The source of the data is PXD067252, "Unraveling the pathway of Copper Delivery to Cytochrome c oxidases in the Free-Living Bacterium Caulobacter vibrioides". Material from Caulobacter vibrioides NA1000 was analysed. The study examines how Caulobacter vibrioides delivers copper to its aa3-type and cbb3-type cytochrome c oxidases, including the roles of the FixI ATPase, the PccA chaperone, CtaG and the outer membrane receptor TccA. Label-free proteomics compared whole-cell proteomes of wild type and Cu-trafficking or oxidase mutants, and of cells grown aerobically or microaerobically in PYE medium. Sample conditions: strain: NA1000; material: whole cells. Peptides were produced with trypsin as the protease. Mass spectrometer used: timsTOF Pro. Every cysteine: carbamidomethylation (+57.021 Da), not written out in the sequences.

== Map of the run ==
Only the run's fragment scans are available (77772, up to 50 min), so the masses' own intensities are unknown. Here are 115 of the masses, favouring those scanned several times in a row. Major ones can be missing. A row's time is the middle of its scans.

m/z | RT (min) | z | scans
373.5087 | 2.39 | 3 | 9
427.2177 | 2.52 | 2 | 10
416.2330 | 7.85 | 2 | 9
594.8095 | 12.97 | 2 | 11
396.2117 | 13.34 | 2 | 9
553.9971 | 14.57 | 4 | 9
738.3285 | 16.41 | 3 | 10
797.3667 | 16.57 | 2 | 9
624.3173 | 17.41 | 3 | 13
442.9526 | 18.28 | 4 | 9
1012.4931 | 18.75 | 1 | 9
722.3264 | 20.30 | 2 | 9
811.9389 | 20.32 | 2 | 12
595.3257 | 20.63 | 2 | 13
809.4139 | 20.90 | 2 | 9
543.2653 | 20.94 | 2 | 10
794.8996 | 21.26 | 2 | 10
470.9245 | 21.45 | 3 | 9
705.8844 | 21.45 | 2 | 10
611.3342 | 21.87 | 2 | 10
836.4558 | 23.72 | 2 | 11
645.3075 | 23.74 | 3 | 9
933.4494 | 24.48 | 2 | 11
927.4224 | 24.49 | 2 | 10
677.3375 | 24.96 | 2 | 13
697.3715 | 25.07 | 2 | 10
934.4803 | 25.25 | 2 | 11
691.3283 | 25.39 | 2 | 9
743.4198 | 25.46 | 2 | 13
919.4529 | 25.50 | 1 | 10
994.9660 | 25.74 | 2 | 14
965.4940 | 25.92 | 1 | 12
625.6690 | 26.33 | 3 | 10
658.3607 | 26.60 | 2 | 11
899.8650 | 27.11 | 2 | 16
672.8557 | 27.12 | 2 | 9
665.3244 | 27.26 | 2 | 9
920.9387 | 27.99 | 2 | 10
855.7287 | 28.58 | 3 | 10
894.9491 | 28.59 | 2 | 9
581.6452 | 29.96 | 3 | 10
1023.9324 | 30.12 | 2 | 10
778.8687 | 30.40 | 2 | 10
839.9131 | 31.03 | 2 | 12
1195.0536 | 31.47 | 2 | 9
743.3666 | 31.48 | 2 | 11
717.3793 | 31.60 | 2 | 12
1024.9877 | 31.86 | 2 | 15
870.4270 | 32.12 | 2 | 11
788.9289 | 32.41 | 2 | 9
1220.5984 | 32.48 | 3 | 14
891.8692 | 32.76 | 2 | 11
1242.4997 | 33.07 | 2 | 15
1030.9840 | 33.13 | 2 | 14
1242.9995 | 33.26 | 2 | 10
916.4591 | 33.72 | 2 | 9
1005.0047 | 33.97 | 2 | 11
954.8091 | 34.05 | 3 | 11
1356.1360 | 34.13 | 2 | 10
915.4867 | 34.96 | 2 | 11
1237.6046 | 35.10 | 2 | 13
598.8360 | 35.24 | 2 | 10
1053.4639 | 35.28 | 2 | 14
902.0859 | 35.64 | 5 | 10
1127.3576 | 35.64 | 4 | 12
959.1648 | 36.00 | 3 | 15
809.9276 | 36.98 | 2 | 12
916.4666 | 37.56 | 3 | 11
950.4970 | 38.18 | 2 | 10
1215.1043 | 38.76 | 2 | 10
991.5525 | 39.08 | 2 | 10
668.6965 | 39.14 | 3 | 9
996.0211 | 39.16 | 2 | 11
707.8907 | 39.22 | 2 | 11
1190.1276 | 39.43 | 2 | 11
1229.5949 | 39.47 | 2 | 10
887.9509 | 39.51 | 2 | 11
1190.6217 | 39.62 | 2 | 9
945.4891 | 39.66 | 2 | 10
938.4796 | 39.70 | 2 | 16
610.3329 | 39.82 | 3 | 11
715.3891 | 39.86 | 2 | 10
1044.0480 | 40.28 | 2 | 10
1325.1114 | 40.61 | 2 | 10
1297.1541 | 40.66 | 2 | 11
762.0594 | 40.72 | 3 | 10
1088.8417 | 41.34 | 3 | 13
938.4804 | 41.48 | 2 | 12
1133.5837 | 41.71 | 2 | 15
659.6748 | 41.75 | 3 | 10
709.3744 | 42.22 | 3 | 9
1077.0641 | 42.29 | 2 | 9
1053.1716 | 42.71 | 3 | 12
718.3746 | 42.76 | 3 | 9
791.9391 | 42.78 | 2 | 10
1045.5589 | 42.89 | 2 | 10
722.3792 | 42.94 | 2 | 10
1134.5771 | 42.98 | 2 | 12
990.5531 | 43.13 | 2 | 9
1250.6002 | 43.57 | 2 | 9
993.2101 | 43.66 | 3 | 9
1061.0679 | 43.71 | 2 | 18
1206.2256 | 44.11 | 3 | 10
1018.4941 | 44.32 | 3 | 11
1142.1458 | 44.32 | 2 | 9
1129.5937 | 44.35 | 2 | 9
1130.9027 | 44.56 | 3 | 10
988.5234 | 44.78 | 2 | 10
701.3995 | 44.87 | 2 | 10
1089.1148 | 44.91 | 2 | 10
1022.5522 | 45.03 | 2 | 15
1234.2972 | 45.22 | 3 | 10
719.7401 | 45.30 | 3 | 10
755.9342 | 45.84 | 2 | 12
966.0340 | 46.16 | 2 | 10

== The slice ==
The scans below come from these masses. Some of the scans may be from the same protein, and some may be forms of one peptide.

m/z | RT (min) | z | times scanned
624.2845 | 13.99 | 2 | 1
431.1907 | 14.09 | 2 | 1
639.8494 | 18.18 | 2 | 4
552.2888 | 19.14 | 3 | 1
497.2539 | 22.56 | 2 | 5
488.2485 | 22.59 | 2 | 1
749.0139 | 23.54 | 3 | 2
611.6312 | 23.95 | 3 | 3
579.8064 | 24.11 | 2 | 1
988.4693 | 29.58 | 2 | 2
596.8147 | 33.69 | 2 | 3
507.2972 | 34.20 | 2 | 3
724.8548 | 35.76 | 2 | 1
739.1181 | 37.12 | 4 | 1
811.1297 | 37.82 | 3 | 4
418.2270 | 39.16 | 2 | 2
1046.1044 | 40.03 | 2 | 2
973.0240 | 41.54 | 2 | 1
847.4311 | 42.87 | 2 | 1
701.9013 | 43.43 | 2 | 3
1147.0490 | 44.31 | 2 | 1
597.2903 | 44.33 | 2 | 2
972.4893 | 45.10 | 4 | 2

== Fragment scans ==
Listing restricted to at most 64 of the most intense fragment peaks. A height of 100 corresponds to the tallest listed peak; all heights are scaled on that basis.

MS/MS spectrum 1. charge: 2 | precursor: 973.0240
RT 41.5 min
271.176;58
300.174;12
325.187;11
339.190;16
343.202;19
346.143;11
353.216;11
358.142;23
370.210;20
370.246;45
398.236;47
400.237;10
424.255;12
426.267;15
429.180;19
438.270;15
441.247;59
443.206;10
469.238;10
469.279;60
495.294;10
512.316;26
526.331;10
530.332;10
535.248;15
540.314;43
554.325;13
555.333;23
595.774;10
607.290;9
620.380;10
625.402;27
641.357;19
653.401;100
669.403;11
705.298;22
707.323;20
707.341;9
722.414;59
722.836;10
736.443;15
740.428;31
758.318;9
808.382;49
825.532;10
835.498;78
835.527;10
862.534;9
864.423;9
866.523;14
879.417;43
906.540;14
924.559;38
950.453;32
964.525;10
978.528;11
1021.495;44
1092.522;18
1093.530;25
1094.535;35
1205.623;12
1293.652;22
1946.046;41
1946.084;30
What it could be:
- VAAGVAALSIAAAATTASADSR 0.70
- VAAGVAALSLAAAATTASADSR 0.30
I/L variants: identical fragment masses.
Source protein: Uncharacterized protein (CCNA_03119, A0A0H3CBG2)
Peak annotations, assuming the first: 535.248 [y5]; 707.341 [y7]; 808.382 [y8]; 879.417 [y9]; 950.453 [y10]; 1021.495 [y11]; 1092.522 [y12]; 1205.623 [y13]; 398.236 [b5]; 469.279 [b6]; 540.314 [b7]; 653.401 [b8]; 740.428 [b9]; 924.559 [b11]; 722.414 [b9-H2O]; 835.498 [b10-H2O]; 906.540 [b11-H2O]; 370.246 [a5]; 625.402 [a8]; 964.525 [parent-NH3++]; 1093.530 [y12 13C]

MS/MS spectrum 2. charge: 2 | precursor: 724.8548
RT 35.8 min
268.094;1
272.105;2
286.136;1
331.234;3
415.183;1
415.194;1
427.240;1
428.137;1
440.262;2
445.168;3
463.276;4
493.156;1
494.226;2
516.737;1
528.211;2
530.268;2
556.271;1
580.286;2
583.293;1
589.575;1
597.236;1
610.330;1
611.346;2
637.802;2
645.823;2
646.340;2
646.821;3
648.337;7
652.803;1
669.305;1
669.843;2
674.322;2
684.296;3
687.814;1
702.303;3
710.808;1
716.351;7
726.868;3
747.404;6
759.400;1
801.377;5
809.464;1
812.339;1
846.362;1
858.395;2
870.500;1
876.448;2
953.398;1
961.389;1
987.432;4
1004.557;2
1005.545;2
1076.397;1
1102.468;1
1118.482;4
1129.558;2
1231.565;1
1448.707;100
What it could be: unknown

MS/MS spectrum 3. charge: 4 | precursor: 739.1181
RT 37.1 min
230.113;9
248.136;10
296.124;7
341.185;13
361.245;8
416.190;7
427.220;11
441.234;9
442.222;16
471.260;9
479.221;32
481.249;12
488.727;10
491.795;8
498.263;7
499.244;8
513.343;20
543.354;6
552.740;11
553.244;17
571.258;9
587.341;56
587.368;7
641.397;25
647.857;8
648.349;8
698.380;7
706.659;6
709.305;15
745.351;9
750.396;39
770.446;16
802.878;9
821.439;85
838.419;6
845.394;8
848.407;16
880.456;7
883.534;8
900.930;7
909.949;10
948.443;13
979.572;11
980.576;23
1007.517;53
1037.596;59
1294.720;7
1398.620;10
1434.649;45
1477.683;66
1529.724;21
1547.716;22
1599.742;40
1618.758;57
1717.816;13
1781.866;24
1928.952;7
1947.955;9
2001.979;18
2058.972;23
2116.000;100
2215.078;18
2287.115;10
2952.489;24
What it could be:
- QFPTGHGSHATPSEIAVTQWAYPETIK 0.90
Source protein: Creatinine amidohydrolase family protein (CCNA_03693, A0A0H3CFN8)
Peak annotations: 361.245 [y3]; 587.341 [y5]; 750.396 [y6]; 821.439 [y7]; 1007.517 [y8]; 1434.649 [b14]; 1547.716 [b15]; 1618.758 [b16]; 1717.816 [b17]; 909.949 [b18++]; 552.740 [b11-NH3++]; 709.305 [b14-NH3++]; 1529.724 [b15-H2O]; 900.930 [b18-H2O++]; 1928.952 [b19-H2O]; 2116.000 [b20-NH3]; 248.136 [a2]; 230.113 [TQ internal]; 416.190 [TQW internal]; 427.220 [PSEI internal]; 441.234 [PETI internal]

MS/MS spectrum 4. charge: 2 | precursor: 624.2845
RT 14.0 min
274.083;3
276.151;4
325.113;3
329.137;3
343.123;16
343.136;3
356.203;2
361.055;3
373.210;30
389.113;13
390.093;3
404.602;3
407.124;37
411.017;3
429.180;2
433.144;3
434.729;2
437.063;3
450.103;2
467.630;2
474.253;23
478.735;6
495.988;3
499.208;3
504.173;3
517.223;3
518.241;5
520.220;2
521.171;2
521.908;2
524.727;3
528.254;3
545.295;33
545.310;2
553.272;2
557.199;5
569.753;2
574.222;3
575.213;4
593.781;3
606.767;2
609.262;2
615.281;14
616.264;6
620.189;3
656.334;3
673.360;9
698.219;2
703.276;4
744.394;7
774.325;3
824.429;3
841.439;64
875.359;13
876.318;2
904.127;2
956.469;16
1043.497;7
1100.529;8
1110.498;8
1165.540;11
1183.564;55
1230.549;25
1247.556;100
What it could be:
- M[Oxidation]GSDPAQATPEK 0.99
Source protein: Creatinine amidohydrolase family protein (CCNA_03693, A0A0H3CFN8)
Peak annotations: 276.151 [y2]; 373.210 [y3]; 474.253 [y4]; 545.295 [y5]; 673.360 [y6]; 744.394 [y7]; 841.439 [y8]; 956.469 [y9]; 478.735 [y9++]; 1043.497 [y10]; 1100.529 [y11]; 407.124 [b4]; 504.173 [b5]; 575.213 [b6]; 703.276 [b7]; 875.359 [b9]; 656.334 [y6-NH3]; 824.429 [y8-NH3]; 274.083 [b3-H2O]; 343.123 [b4-CH4SO]; 389.113 [b4-H2O]; 557.199 [b6-H2O]; 615.281 [parent-H2O++]; 1247.556 [parent]

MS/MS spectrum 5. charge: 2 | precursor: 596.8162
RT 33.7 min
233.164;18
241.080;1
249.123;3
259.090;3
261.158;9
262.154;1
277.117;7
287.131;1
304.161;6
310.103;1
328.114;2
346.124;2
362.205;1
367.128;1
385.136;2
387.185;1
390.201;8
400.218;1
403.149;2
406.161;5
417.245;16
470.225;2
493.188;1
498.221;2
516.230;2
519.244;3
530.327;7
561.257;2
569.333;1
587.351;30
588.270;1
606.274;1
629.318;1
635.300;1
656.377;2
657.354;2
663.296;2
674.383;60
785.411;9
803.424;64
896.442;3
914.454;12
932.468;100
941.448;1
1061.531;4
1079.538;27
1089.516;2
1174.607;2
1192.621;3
What it could be:
- LFEESGIIER 0.99
Source protein: Ferric uptake regulation protein (fur, A0A0H3C2M1)
Peak annotations: 304.161 [y2]; 417.245 [y3]; 530.327 [y4]; 587.351 [y5]; 674.383 [y6]; 803.424 [y7]; 932.468 [y8]; 1079.538 [y9]; 261.158 [b2]; 390.201 [b3]; 519.244 [b4]; 606.274 [b5]; 663.296 [b6]; 287.131 [y2-NH3]; 400.218 [y3-NH3]; 569.333 [y5-H2O]; 656.377 [y6-H2O]; 657.354 [y6-NH3]; 785.411 [y7-H2O]; 914.454 [y8-H2O]; 1061.531 [y9-H2O]; 588.270 [b5-H2O]; 233.164 [a2]; 362.205 [a3]; 635.300 [a6]; 1192.621 [parent]; 241.080 [EE-H2O internal]; 249.123 [FE-CO internal]; 259.090 [EE internal]; 277.117 [FE internal]; 328.114 [EES-H2O internal]; 346.124 [EES internal]; 387.185 [ESGI internal]; 406.161 [FEE internal]; 493.188 [FEES internal]

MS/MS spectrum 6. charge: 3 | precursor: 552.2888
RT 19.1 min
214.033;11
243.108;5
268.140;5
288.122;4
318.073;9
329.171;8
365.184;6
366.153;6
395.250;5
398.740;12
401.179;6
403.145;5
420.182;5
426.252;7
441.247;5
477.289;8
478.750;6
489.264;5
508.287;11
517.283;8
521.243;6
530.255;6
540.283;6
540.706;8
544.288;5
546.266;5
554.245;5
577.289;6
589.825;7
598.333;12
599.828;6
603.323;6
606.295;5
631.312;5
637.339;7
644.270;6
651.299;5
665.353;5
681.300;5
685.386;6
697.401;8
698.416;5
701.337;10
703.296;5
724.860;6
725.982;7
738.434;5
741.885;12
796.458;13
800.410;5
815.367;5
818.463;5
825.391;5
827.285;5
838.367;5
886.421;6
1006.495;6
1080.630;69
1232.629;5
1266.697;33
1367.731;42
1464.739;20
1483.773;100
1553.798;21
What it could be:
- TADTADQRPPVQTVR 0.99
Source protein: Sulfate transport system permease protein CysT (CCNA_01668, A0A0H3C9Z3)
Peak annotations: 796.458 [y7]; 398.740 [y7++]; 1080.630 [y9]; 598.333 [y10++]; 1266.697 [y11]; 1367.731 [y12]; 741.885 [y13++]; 1553.798 [y14]; 288.122 [b3]; 703.296 [b7]; 589.825 [y10-NH3++]; 1464.739 [y13-H2O]; 403.145 [DTAD internal]

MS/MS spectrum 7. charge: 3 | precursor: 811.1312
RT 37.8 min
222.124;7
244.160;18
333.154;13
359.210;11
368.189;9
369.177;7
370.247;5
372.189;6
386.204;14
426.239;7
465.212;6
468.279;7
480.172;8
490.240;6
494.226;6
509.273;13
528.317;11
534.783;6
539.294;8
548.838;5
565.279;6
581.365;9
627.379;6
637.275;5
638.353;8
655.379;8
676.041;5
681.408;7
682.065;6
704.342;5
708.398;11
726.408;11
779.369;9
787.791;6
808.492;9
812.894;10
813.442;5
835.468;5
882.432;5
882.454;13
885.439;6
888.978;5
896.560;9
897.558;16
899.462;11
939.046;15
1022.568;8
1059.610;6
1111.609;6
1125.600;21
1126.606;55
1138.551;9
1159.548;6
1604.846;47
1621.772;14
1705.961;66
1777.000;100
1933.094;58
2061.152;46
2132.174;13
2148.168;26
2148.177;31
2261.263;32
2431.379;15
What it could be:
- AVLSQGVAPSGILIPQTAVNRDPK 0.90
Source protein: Periplasmic multidrug efflux lipoprotein (CCNA_00851, A0A0H3C5Q7)
Peak annotations: 1125.600 [y10]; 1705.961 [y16]; 1777.000 [y17]; 1933.094 [y19]; 2061.152 [y20]; 2148.177 [y21]; 2261.263 [y22]; 655.379 [b7]; 726.408 [b8]; 1022.568 [y20-NH3++]; 638.353 [b7-NH3]; 708.398 [b8-H2O]; 627.379 [a7]; 2431.379 [parent]; 372.189 [SQGV internal]; 386.204 [LSQG internal]; 468.279 [PSGIL internal]; 581.365 [PSGILI internal]

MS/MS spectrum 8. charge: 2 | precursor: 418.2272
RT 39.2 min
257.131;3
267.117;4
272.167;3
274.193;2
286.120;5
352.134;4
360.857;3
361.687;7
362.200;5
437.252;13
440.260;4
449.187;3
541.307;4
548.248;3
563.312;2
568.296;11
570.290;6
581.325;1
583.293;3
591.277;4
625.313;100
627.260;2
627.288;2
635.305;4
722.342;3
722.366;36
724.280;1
What it could be:
- LPGMYVR 0.99
Source protein: Periplasmic multidrug efflux lipoprotein (CCNA_00851, A0A0H3C5Q7)
Peak annotations: 437.252 [y3]; 568.296 [y4]; 625.313 [y5]; 722.366 [y6]; 361.687 [y6++]; 286.120 [PGM internal]; 352.134 [GMY internal]; 449.187 [PGMY internal]

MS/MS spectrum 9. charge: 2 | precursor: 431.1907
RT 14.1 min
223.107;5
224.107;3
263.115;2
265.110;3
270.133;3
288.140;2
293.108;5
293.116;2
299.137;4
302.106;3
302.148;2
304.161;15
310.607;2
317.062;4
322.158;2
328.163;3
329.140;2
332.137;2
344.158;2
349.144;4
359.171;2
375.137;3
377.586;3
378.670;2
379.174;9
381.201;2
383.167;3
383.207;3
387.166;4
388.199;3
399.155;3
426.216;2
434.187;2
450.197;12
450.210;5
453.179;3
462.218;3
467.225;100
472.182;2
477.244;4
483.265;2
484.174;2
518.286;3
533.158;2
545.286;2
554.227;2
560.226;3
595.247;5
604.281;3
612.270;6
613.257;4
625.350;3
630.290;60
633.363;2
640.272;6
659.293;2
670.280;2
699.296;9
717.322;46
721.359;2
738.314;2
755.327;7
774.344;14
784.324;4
What it could be:
- SGSYYER 0.99
Source protein: Uncharacterized protein (CCNA_03119, A0A0H3CBG2)
Peak annotations: 304.161 [y2]; 467.225 [y3]; 630.290 [y4]; 717.322 [y5]; 774.344 [y6]; 450.197 [y3-NH3]; 613.257 [y4-NH3]; 378.670 [y6-H2O++]; 293.116 [YE internal]

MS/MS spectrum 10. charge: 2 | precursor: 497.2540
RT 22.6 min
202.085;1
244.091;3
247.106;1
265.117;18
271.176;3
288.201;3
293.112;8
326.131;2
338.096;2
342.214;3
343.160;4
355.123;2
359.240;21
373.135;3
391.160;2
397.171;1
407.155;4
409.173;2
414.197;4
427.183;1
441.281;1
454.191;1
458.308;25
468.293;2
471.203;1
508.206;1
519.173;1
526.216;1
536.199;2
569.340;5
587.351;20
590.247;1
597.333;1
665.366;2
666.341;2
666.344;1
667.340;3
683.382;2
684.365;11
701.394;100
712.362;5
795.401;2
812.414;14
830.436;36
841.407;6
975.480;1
What it could be:
- YENEVALR 0.99
Source protein: Keratin, type I cytoskeletal 10 (KRT10, P13645, Homo sapiens) (or a close relative), a common contaminant
Peak annotations: 288.201 [y2]; 359.240 [y3]; 458.308 [y4]; 587.351 [y5]; 701.394 [y6]; 830.436 [y7]; 293.112 [b2]; 407.155 [b3]; 536.199 [b4]; 271.176 [y2-NH3]; 342.214 [y3-NH3]; 441.281 [y4-NH3]; 569.340 [y5-H2O]; 683.382 [y6-H2O]; 684.365 [y6-NH3]; 519.173 [b4-NH3]; 265.117 [a2]; 508.206 [a4]; 244.091 [EN internal]; 343.160 [NEV internal]; 355.123 [ENE-H2O internal]; 373.135 [ENE internal]; 414.197 [NEVA internal]

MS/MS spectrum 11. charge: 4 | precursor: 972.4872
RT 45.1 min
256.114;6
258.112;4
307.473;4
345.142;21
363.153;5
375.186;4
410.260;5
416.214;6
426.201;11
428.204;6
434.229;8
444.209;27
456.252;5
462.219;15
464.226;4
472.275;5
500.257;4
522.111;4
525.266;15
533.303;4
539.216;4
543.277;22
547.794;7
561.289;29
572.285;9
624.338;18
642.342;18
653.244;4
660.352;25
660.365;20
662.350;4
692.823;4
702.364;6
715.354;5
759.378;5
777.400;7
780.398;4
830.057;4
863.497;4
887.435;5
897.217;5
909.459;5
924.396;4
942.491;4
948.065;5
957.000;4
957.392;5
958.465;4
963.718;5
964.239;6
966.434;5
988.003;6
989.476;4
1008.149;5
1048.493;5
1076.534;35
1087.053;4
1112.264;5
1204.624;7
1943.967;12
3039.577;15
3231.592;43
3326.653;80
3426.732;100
What it could be:
- SSTSVVVPIGSNEQHGPTGLLGTDWLCPEIIAHEASK 0.90
Source protein: Creatinine amidohydrolase family protein (CCNA_03693, A0A0H3CFN8)
Peak annotations: 434.229 [y4]; 547.794 [y10++]; 777.400 [y13++]; 958.465 [y26+++]; 1076.534 [y30+++]; 3326.653 [y31]; 1204.624 [y34+++]; 363.153 [b4]; 462.219 [b5]; 561.289 [b6]; 660.352 [b7]; 416.214 [y4-H2O]; 258.112 [b3-H2O]; 345.142 [b4-H2O]; 444.209 [b5-H2O]; 543.277 [b6-H2O]; 642.342 [b7-H2O]; 1943.967 [parent++]; 375.186 [STSV internal]

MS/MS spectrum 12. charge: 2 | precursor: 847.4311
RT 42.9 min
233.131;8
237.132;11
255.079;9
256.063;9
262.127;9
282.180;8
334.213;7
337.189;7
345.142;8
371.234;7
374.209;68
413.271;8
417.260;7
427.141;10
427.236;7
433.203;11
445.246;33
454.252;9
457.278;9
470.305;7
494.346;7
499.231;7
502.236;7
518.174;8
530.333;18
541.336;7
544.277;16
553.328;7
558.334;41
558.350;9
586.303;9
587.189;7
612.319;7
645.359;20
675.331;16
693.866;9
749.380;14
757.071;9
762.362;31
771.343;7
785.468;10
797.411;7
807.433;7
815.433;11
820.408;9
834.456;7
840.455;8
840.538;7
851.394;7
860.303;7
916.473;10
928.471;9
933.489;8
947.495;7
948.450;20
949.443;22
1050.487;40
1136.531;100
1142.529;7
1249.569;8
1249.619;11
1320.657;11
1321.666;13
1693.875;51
What it could be:
- M[Oxidation]LLALSTWSEIEER 0.99
Source protein: Creatinine amidohydrolase family protein (CCNA_03693, A0A0H3CFN8)
Peak annotations: 433.203 [y3]; 675.331 [y5]; 762.362 [y6]; 948.450 [y7]; 1136.531 [y9]; 1249.619 [y10]; 1320.657 [y11]; 374.209 [b3]; 445.246 [b4]; 558.334 [b5]; 645.359 [b6]; 427.236 [b4-H2O]; 233.131 [a2]; 530.333 [a5]; 815.433 [parent-CH4SO++]; 1321.666 [y11 13C]

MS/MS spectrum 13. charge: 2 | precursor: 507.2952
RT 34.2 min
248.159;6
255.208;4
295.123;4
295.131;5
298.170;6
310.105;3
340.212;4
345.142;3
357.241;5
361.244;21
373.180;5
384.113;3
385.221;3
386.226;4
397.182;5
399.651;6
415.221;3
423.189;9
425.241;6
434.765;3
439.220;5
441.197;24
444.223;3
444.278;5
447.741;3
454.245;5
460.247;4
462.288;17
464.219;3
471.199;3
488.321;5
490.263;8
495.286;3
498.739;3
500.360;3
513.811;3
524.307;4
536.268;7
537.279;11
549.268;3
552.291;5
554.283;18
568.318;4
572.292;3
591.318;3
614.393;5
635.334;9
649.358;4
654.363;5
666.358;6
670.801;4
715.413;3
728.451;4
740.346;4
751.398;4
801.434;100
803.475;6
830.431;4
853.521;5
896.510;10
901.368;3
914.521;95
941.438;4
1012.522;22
What it could be:
- VLD[Dehydrated]ELTLTK 0.50
- VLDE[Dehydrated]LTLTK 0.35
These differ only in where the modification sits.
Source protein: Keratin, type I cytoskeletal 10 (KRT10, P13645, Homo sapiens) (or a close relative), a common contaminant
Peak annotations, assuming the first: 248.159 [y2]; 361.244 [y3]; 462.288 [y4]; 801.434 [y7]; 914.521 [y8]; 439.220 [b4]; 444.278 [y4-H2O]; 896.510 [y8-H2O]; 635.334 [b6-H2O]; 441.197 [D[Dehydrated]ELT internal]

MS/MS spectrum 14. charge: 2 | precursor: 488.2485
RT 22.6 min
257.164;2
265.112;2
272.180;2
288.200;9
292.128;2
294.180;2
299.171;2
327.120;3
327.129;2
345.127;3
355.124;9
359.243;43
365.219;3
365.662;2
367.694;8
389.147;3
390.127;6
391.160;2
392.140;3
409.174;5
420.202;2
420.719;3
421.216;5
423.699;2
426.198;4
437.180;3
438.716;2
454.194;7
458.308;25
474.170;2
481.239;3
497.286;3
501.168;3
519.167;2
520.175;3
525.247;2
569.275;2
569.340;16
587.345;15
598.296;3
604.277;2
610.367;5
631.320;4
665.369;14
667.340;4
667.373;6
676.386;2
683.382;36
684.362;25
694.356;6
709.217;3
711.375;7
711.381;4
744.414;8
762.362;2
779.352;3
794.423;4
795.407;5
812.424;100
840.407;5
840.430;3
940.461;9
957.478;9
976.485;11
What it could be: no peptide assigned

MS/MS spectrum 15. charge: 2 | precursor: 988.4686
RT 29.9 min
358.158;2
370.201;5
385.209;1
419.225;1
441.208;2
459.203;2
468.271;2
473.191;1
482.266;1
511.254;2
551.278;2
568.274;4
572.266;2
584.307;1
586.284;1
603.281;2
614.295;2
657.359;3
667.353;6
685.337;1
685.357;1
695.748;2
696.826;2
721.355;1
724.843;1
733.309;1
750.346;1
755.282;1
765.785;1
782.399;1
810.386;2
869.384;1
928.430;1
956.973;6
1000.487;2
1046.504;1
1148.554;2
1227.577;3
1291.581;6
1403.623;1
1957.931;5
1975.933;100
What it could be:
- AGLDATGVYEAM[Oxidation]NQAVHGR 0.90
Source protein: Imidazole glycerol phosphate synthase subunit HisH (hisH, Q9A231)
Peak annotations: 468.271 [y4]; 667.353 [y6]; 928.430 [y8]; 1291.581 [y11]; 810.386 [y15++]; 586.284 [b7]; 685.357 [b8]; 511.254 [b6-H2O]; 568.274 [b7-H2O]; 657.359 [a8]; 1975.933 [parent]

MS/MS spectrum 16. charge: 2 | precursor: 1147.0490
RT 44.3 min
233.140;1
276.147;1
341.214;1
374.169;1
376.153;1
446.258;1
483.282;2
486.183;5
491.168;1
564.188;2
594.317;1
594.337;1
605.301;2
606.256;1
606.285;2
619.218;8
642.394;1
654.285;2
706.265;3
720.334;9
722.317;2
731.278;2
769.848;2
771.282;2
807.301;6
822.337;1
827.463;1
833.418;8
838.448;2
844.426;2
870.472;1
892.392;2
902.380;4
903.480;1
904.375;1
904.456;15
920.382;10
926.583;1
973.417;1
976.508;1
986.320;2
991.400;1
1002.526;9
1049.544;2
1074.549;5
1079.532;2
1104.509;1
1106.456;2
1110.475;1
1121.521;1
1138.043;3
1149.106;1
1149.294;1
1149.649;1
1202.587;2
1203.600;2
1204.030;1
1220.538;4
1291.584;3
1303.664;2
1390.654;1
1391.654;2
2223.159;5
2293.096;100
What it could be: no reliable match

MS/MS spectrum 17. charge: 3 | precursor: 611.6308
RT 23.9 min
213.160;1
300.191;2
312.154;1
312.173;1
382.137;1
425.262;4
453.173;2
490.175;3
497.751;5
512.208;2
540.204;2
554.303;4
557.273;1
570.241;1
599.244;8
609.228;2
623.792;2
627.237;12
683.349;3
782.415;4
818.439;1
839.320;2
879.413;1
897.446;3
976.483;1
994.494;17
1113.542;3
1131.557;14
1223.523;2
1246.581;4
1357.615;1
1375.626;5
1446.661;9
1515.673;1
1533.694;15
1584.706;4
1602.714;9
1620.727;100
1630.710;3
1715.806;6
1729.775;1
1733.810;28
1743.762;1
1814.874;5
What it could be:
- VLSSAEDHPDVEELHR 0.99
Source protein: Ferric uptake regulation protein (fur, A0A0H3C2M1)
Peak annotations: 425.262 [y3]; 554.303 [y4]; 683.349 [y5]; 782.415 [y6]; 897.446 [y7]; 994.494 [y8]; 497.751 [y8++]; 1131.557 [y9]; 1246.581 [y10]; 623.792 [y10++]; 1375.626 [y11]; 1446.661 [y12]; 1533.694 [y13]; 1620.727 [y14]; 1733.810 [y15]; 213.160 [b2]; 300.191 [b3]; 976.483 [y8-H2O]; 1113.542 [y9-H2O]; 557.273 [y9-H2O++]; 1357.615 [y11-H2O]; 1515.673 [y13-H2O]; 1602.714 [y14-H2O]; 1715.806 [y15-H2O]; 312.154 [PDV internal]; 382.137 [EDH internal]; 453.173 [AEDH internal]; 570.241 [PDVEE internal]

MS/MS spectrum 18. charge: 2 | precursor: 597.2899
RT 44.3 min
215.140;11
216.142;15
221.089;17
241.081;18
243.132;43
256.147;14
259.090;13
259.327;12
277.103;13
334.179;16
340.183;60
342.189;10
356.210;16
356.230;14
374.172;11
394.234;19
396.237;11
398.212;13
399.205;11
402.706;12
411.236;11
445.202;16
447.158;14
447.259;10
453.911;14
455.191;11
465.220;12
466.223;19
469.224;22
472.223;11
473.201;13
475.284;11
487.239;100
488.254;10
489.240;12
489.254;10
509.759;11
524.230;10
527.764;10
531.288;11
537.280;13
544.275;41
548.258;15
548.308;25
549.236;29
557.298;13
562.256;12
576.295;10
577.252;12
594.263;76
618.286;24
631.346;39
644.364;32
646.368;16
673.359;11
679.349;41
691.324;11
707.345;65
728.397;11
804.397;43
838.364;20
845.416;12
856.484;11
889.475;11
What it could be:
- LELYGMPLEE 0.99
Source protein: Ferric uptake regulation protein (fur, A0A0H3C2M1)
Peak annotations: 277.103 [y2]; 487.239 [y4]; 618.286 [y5]; 838.364 [y7]; 243.132 [b2]; 576.295 [b5]; 707.345 [b6]; 804.397 [b7]; 259.090 [y2-H2O]; 469.224 [y4-H2O]; 215.140 [a2]; 548.308 [a5]; 679.349 [a6]; 399.205 [GMPL internal]

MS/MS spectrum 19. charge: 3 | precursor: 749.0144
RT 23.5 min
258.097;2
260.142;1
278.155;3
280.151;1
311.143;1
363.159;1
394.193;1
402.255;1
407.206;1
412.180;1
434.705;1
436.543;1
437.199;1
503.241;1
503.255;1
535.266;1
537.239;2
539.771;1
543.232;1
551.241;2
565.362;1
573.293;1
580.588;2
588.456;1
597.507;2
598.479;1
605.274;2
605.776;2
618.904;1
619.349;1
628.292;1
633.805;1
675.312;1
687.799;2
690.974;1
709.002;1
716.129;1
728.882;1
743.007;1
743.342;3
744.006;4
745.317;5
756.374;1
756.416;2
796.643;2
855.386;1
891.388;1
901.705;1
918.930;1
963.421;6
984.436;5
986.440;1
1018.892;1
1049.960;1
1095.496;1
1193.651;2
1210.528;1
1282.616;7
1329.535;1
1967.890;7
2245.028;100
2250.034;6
What it could be:
- SRYEQSPDHHHDHLIDMK 0.90
Source protein: Ferric uptake regulation protein (fur, A0A0H3C2M1)
Peak annotations: 278.155 [y2]; 619.349 [y5]; 756.416 [y6]; 1282.616 [y10]; 855.386 [y14++]; 407.206 [b3]; 963.421 [b8]; 687.799 [b11++]; 745.317 [b12++]; 1967.890 [b16]; 984.436 [b16++]; 1049.960 [b17++]; 260.142 [y2-H2O]; 743.007 [parent-H2O+++]; 743.342 [parent-NH3+++]; 2245.028 [parent]; 503.241 [HDHL internal]

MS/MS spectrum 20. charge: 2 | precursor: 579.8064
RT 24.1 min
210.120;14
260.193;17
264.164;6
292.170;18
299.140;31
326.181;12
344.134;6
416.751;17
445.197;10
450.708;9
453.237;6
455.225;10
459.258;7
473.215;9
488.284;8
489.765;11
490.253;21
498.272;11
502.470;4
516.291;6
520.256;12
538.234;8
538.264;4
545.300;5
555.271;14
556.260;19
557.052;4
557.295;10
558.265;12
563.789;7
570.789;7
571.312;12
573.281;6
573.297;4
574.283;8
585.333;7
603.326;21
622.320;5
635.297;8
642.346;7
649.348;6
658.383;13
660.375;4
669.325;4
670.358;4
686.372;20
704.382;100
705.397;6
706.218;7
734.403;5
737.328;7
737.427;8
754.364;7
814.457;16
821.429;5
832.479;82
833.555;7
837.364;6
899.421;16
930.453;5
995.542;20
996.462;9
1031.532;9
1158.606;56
What it could be:
- YYKTIDDLK 0.99
Source protein: Keratin, type I cytoskeletal 10 (KRT10, P13645, Homo sapiens) (or a close relative), a common contaminant
Peak annotations: 260.193 [y2]; 490.253 [y4]; 603.326 [y5]; 704.382 [y6]; 832.479 [y7]; 416.751 [y7++]; 995.542 [y8]; 498.272 [y8++]; 455.225 [b3]; 899.421 [b7]; 473.215 [y4-NH3]; 585.333 [y5-H2O]; 686.372 [y6-H2O]; 814.457 [y7-H2O]; 489.765 [y8-NH3++]; 538.264 [b4-H2O]; 326.181 [b5-H2O++]; 299.140 [a2]; 570.789 [parent-H2O++]; 1158.606 [parent]; 445.197 [TIDD internal]

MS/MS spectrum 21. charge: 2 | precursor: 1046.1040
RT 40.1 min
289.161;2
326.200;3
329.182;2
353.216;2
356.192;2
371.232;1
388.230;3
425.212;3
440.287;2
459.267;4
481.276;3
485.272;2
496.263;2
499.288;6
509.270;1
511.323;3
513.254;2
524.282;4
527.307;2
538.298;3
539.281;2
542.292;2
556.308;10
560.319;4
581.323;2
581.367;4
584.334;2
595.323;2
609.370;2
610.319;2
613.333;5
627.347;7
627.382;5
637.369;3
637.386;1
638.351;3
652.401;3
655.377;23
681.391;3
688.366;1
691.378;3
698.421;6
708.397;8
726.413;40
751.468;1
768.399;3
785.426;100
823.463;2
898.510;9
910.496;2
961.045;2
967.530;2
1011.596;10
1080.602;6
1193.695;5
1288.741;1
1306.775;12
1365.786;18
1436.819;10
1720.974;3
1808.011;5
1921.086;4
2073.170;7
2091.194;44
Relative to scan 7, the neutral mass is about 340.18 Da lighter. Recurring here: that scan's b7 and b8. Shifted by that mass: scan 7's y10 to 785.426 (y7 here), y16 to 1365.786 (y13 here), y17 to 1436.819 (y14 here), y20 to 1720.974 (y17 here), y21 to 1808.011 (y18 here).
What it could be:
- AVLSQGVAPSGILIPQTAVNR 0.99
Source protein: Periplasmic multidrug efflux lipoprotein (CCNA_00851, A0A0H3C5Q7)
Peak annotations: 289.161 [y2]; 388.230 [y3]; 459.267 [y4]; 560.319 [y5]; 688.366 [y6]; 785.426 [y7]; 898.510 [y8]; 1011.596 [y9]; 1365.786 [y13]; 1436.819 [y14]; 1720.974 [y17]; 1808.011 [y18]; 1921.086 [y19]; 961.045 [y19++]; 371.232 [b4]; 499.288 [b5]; 556.308 [b6]; 655.377 [b7]; 726.413 [b8]; 823.463 [b9]; 910.496 [b10]; 967.530 [b11]; 1080.602 [b12]; 1193.695 [b13]; 1306.775 [b14]; 768.399 [y7-NH3]; 353.216 [b4-H2O]; 481.276 [b5-H2O]; 538.298 [b6-H2O]; 539.281 [b6-NH3]; 637.369 [b7-H2O]; 638.351 [b7-NH3]; 708.397 [b8-H2O]; 627.382 [a7]; 698.421 [a8]; 2091.194 [parent]; 329.182 [LSQ internal]; 356.192 [QGVA internal]; 581.367 [PSGILI internal]

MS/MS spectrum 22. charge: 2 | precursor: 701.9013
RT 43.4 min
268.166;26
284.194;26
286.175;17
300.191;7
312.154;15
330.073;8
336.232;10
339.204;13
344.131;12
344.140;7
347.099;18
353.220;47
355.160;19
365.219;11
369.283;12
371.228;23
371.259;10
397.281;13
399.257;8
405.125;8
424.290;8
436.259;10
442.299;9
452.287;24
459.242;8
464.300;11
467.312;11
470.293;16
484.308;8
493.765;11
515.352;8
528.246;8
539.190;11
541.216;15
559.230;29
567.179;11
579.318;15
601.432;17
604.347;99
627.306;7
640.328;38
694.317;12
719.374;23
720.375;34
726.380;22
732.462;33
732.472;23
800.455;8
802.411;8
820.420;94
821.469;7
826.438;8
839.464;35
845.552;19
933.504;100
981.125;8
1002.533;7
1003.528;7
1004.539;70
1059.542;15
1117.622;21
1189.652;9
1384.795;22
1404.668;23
What it could be:
- VSVLALTDPAAAFK 0.99
Source protein: Oligosaccharide translocase/flippase (CCNA_00467, A0A0H3C5Y2)
Peak annotations: 365.219 [y3]; 436.259 [y4]; 604.347 [y6]; 719.374 [y7]; 820.420 [y8]; 933.504 [y9]; 1004.539 [y10]; 1117.622 [y11]; 286.175 [b3]; 399.257 [b4]; 470.293 [b5]; 802.411 [y8-H2O]; 493.765 [y10-H2O++]; 268.166 [b3-H2O]; 452.287 [b5-H2O]; 442.299 [a5]; 284.194 [VLA internal]; 300.191 [SVL internal]; 355.160 [DPAA internal]; 371.228 [SVLA internal]; 397.281 [VLAL internal]

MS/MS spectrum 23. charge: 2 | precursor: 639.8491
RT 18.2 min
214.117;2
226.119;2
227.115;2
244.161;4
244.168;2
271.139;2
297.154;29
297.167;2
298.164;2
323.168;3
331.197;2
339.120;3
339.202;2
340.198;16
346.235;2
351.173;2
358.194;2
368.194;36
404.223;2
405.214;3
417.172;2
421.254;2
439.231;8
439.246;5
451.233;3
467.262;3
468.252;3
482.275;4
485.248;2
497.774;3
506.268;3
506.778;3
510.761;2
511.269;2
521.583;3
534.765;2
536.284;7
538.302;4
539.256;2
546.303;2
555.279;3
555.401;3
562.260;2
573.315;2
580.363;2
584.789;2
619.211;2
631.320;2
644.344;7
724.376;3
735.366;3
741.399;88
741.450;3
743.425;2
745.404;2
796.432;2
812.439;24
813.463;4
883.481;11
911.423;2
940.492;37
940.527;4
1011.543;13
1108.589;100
What it could be:
- AVPAGAAPAAQAQR 0.99
Source protein: Periplasmic multidrug efflux lipoprotein (CCNA_00851, A0A0H3C5Q7)
Peak annotations: 573.315 [y5]; 644.344 [y6]; 741.399 [y7]; 812.439 [y8]; 883.481 [y9]; 940.492 [y10]; 1011.543 [y11]; 506.268 [y11++]; 1108.589 [y12]; 339.202 [b4]; 467.262 [b6]; 538.302 [b7]; 485.248 [y4-NH3]; 724.376 [y7-NH3]; 226.119 [PAG internal]; 271.139 [AAQ internal]; 297.154 [PAGA internal]; 368.194 [PAAQ internal]; 439.231 [PAAQA internal]

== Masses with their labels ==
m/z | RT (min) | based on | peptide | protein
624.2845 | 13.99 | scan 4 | M[Oxidation]GSDPAQATPEK | Creatinine amidohydrolase family protein (A0A0H3CFN8)
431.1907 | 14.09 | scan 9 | SGSYYER | Uncharacterized protein (A0A0H3CBG2)
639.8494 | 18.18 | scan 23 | AVPAGAAPAAQAQR | Periplasmic multidrug efflux lipoprotein (A0A0H3C5Q7)
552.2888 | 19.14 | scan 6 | TADTADQRPPVQTVR | Sulfate transport system permease protein CysT (A0A0H3C9Z3)
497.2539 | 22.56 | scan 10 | YENEVALR | KRT10 of Homo sapiens (or a close relative), a contaminant
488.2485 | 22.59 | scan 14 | no label | -
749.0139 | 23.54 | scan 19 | SRYEQSPDHHHDHLIDMK | fur
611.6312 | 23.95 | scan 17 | VLSSAEDHPDVEELHR | fur
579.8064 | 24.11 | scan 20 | YYKTIDDLK | KRT10 of Homo sapiens (or a close relative), a contaminant
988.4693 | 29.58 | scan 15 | AGLDATGVYEAM[Oxidation]NQAVHGR | hisH
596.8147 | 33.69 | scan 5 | LFEESGIIER | fur
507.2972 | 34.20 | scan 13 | VLD[Dehydrated]ELTLTK (site uncertain) | KRT10 of Homo sapiens (or a close relative), a contaminant
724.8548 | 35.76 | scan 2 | no label | -
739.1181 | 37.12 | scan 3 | QFPTGHGSHATPSEIAVTQWAYPETIK | Creatinine amidohydrolase family protein (A0A0H3CFN8)
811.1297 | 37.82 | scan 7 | AVLSQGVAPSGILIPQTAVNRDPK | Periplasmic multidrug efflux lipoprotein (A0A0H3C5Q7)
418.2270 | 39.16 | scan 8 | LPGMYVR | Periplasmic multidrug efflux lipoprotein (A0A0H3C5Q7)
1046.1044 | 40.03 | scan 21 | AVLSQGVAPSGILIPQTAVNR | Periplasmic multidrug efflux lipoprotein (A0A0H3C5Q7)
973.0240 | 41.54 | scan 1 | VAAGVAALSIAAAATTASADSR (I or L uncertain) | Uncharacterized protein (A0A0H3CBG2)
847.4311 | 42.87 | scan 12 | M[Oxidation]LLALSTWSEIEER | Creatinine amidohydrolase family protein (A0A0H3CFN8)
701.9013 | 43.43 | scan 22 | VSVLALTDPAAAFK | Oligosaccharide translocase/flippase (A0A0H3C5Y2)
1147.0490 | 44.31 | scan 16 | no label | -
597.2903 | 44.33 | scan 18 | LELYGMPLEE | fur
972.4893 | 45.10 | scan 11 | SSTSVVVPIGSNEQHGPTGLLGTDWLCPEIIAHEASK | Creatinine amidohydrolase family protein (A0A0H3CFN8)

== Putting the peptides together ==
- Scans 1 and 9: 2 peptides of Uncharacterized protein (CCNA_03119, A0A0H3CBG2). These scans cover residues 12-33 and 122-128 of its 132 residues.
- Scans 3, 4, 11 and 12: 4 peptides of Creatinine amidohydrolase family protein (CCNA_03693, A0A0H3CFN8). These scans cover residues 1-14, 17-53, 159-185 and 214-225 of its 251 residues.
- Scans 5, 17, 18 and 19: 4 peptides of Ferric uptake regulation protein (fur, A0A0H3C2M1). These scans cover residues 25-40, 60-69, 77-94 and 126-135 of its 135 residues.
- Scans 7, 8, 21 and 23: 4 peptides of Periplasmic multidrug efflux lipoprotein (CCNA_00851, A0A0H3C5Q7). These scans cover residues 289-319 and 375-388 of its 388 residues.
- Scans 10, 13 and 20: 3 peptides of Keratin, type I cytoskeletal 10 (KRT10, P13645, Homo sapiens), a common contaminant. These scans cover residues 199-207, 238-245 and 258-266 of its 584 residues.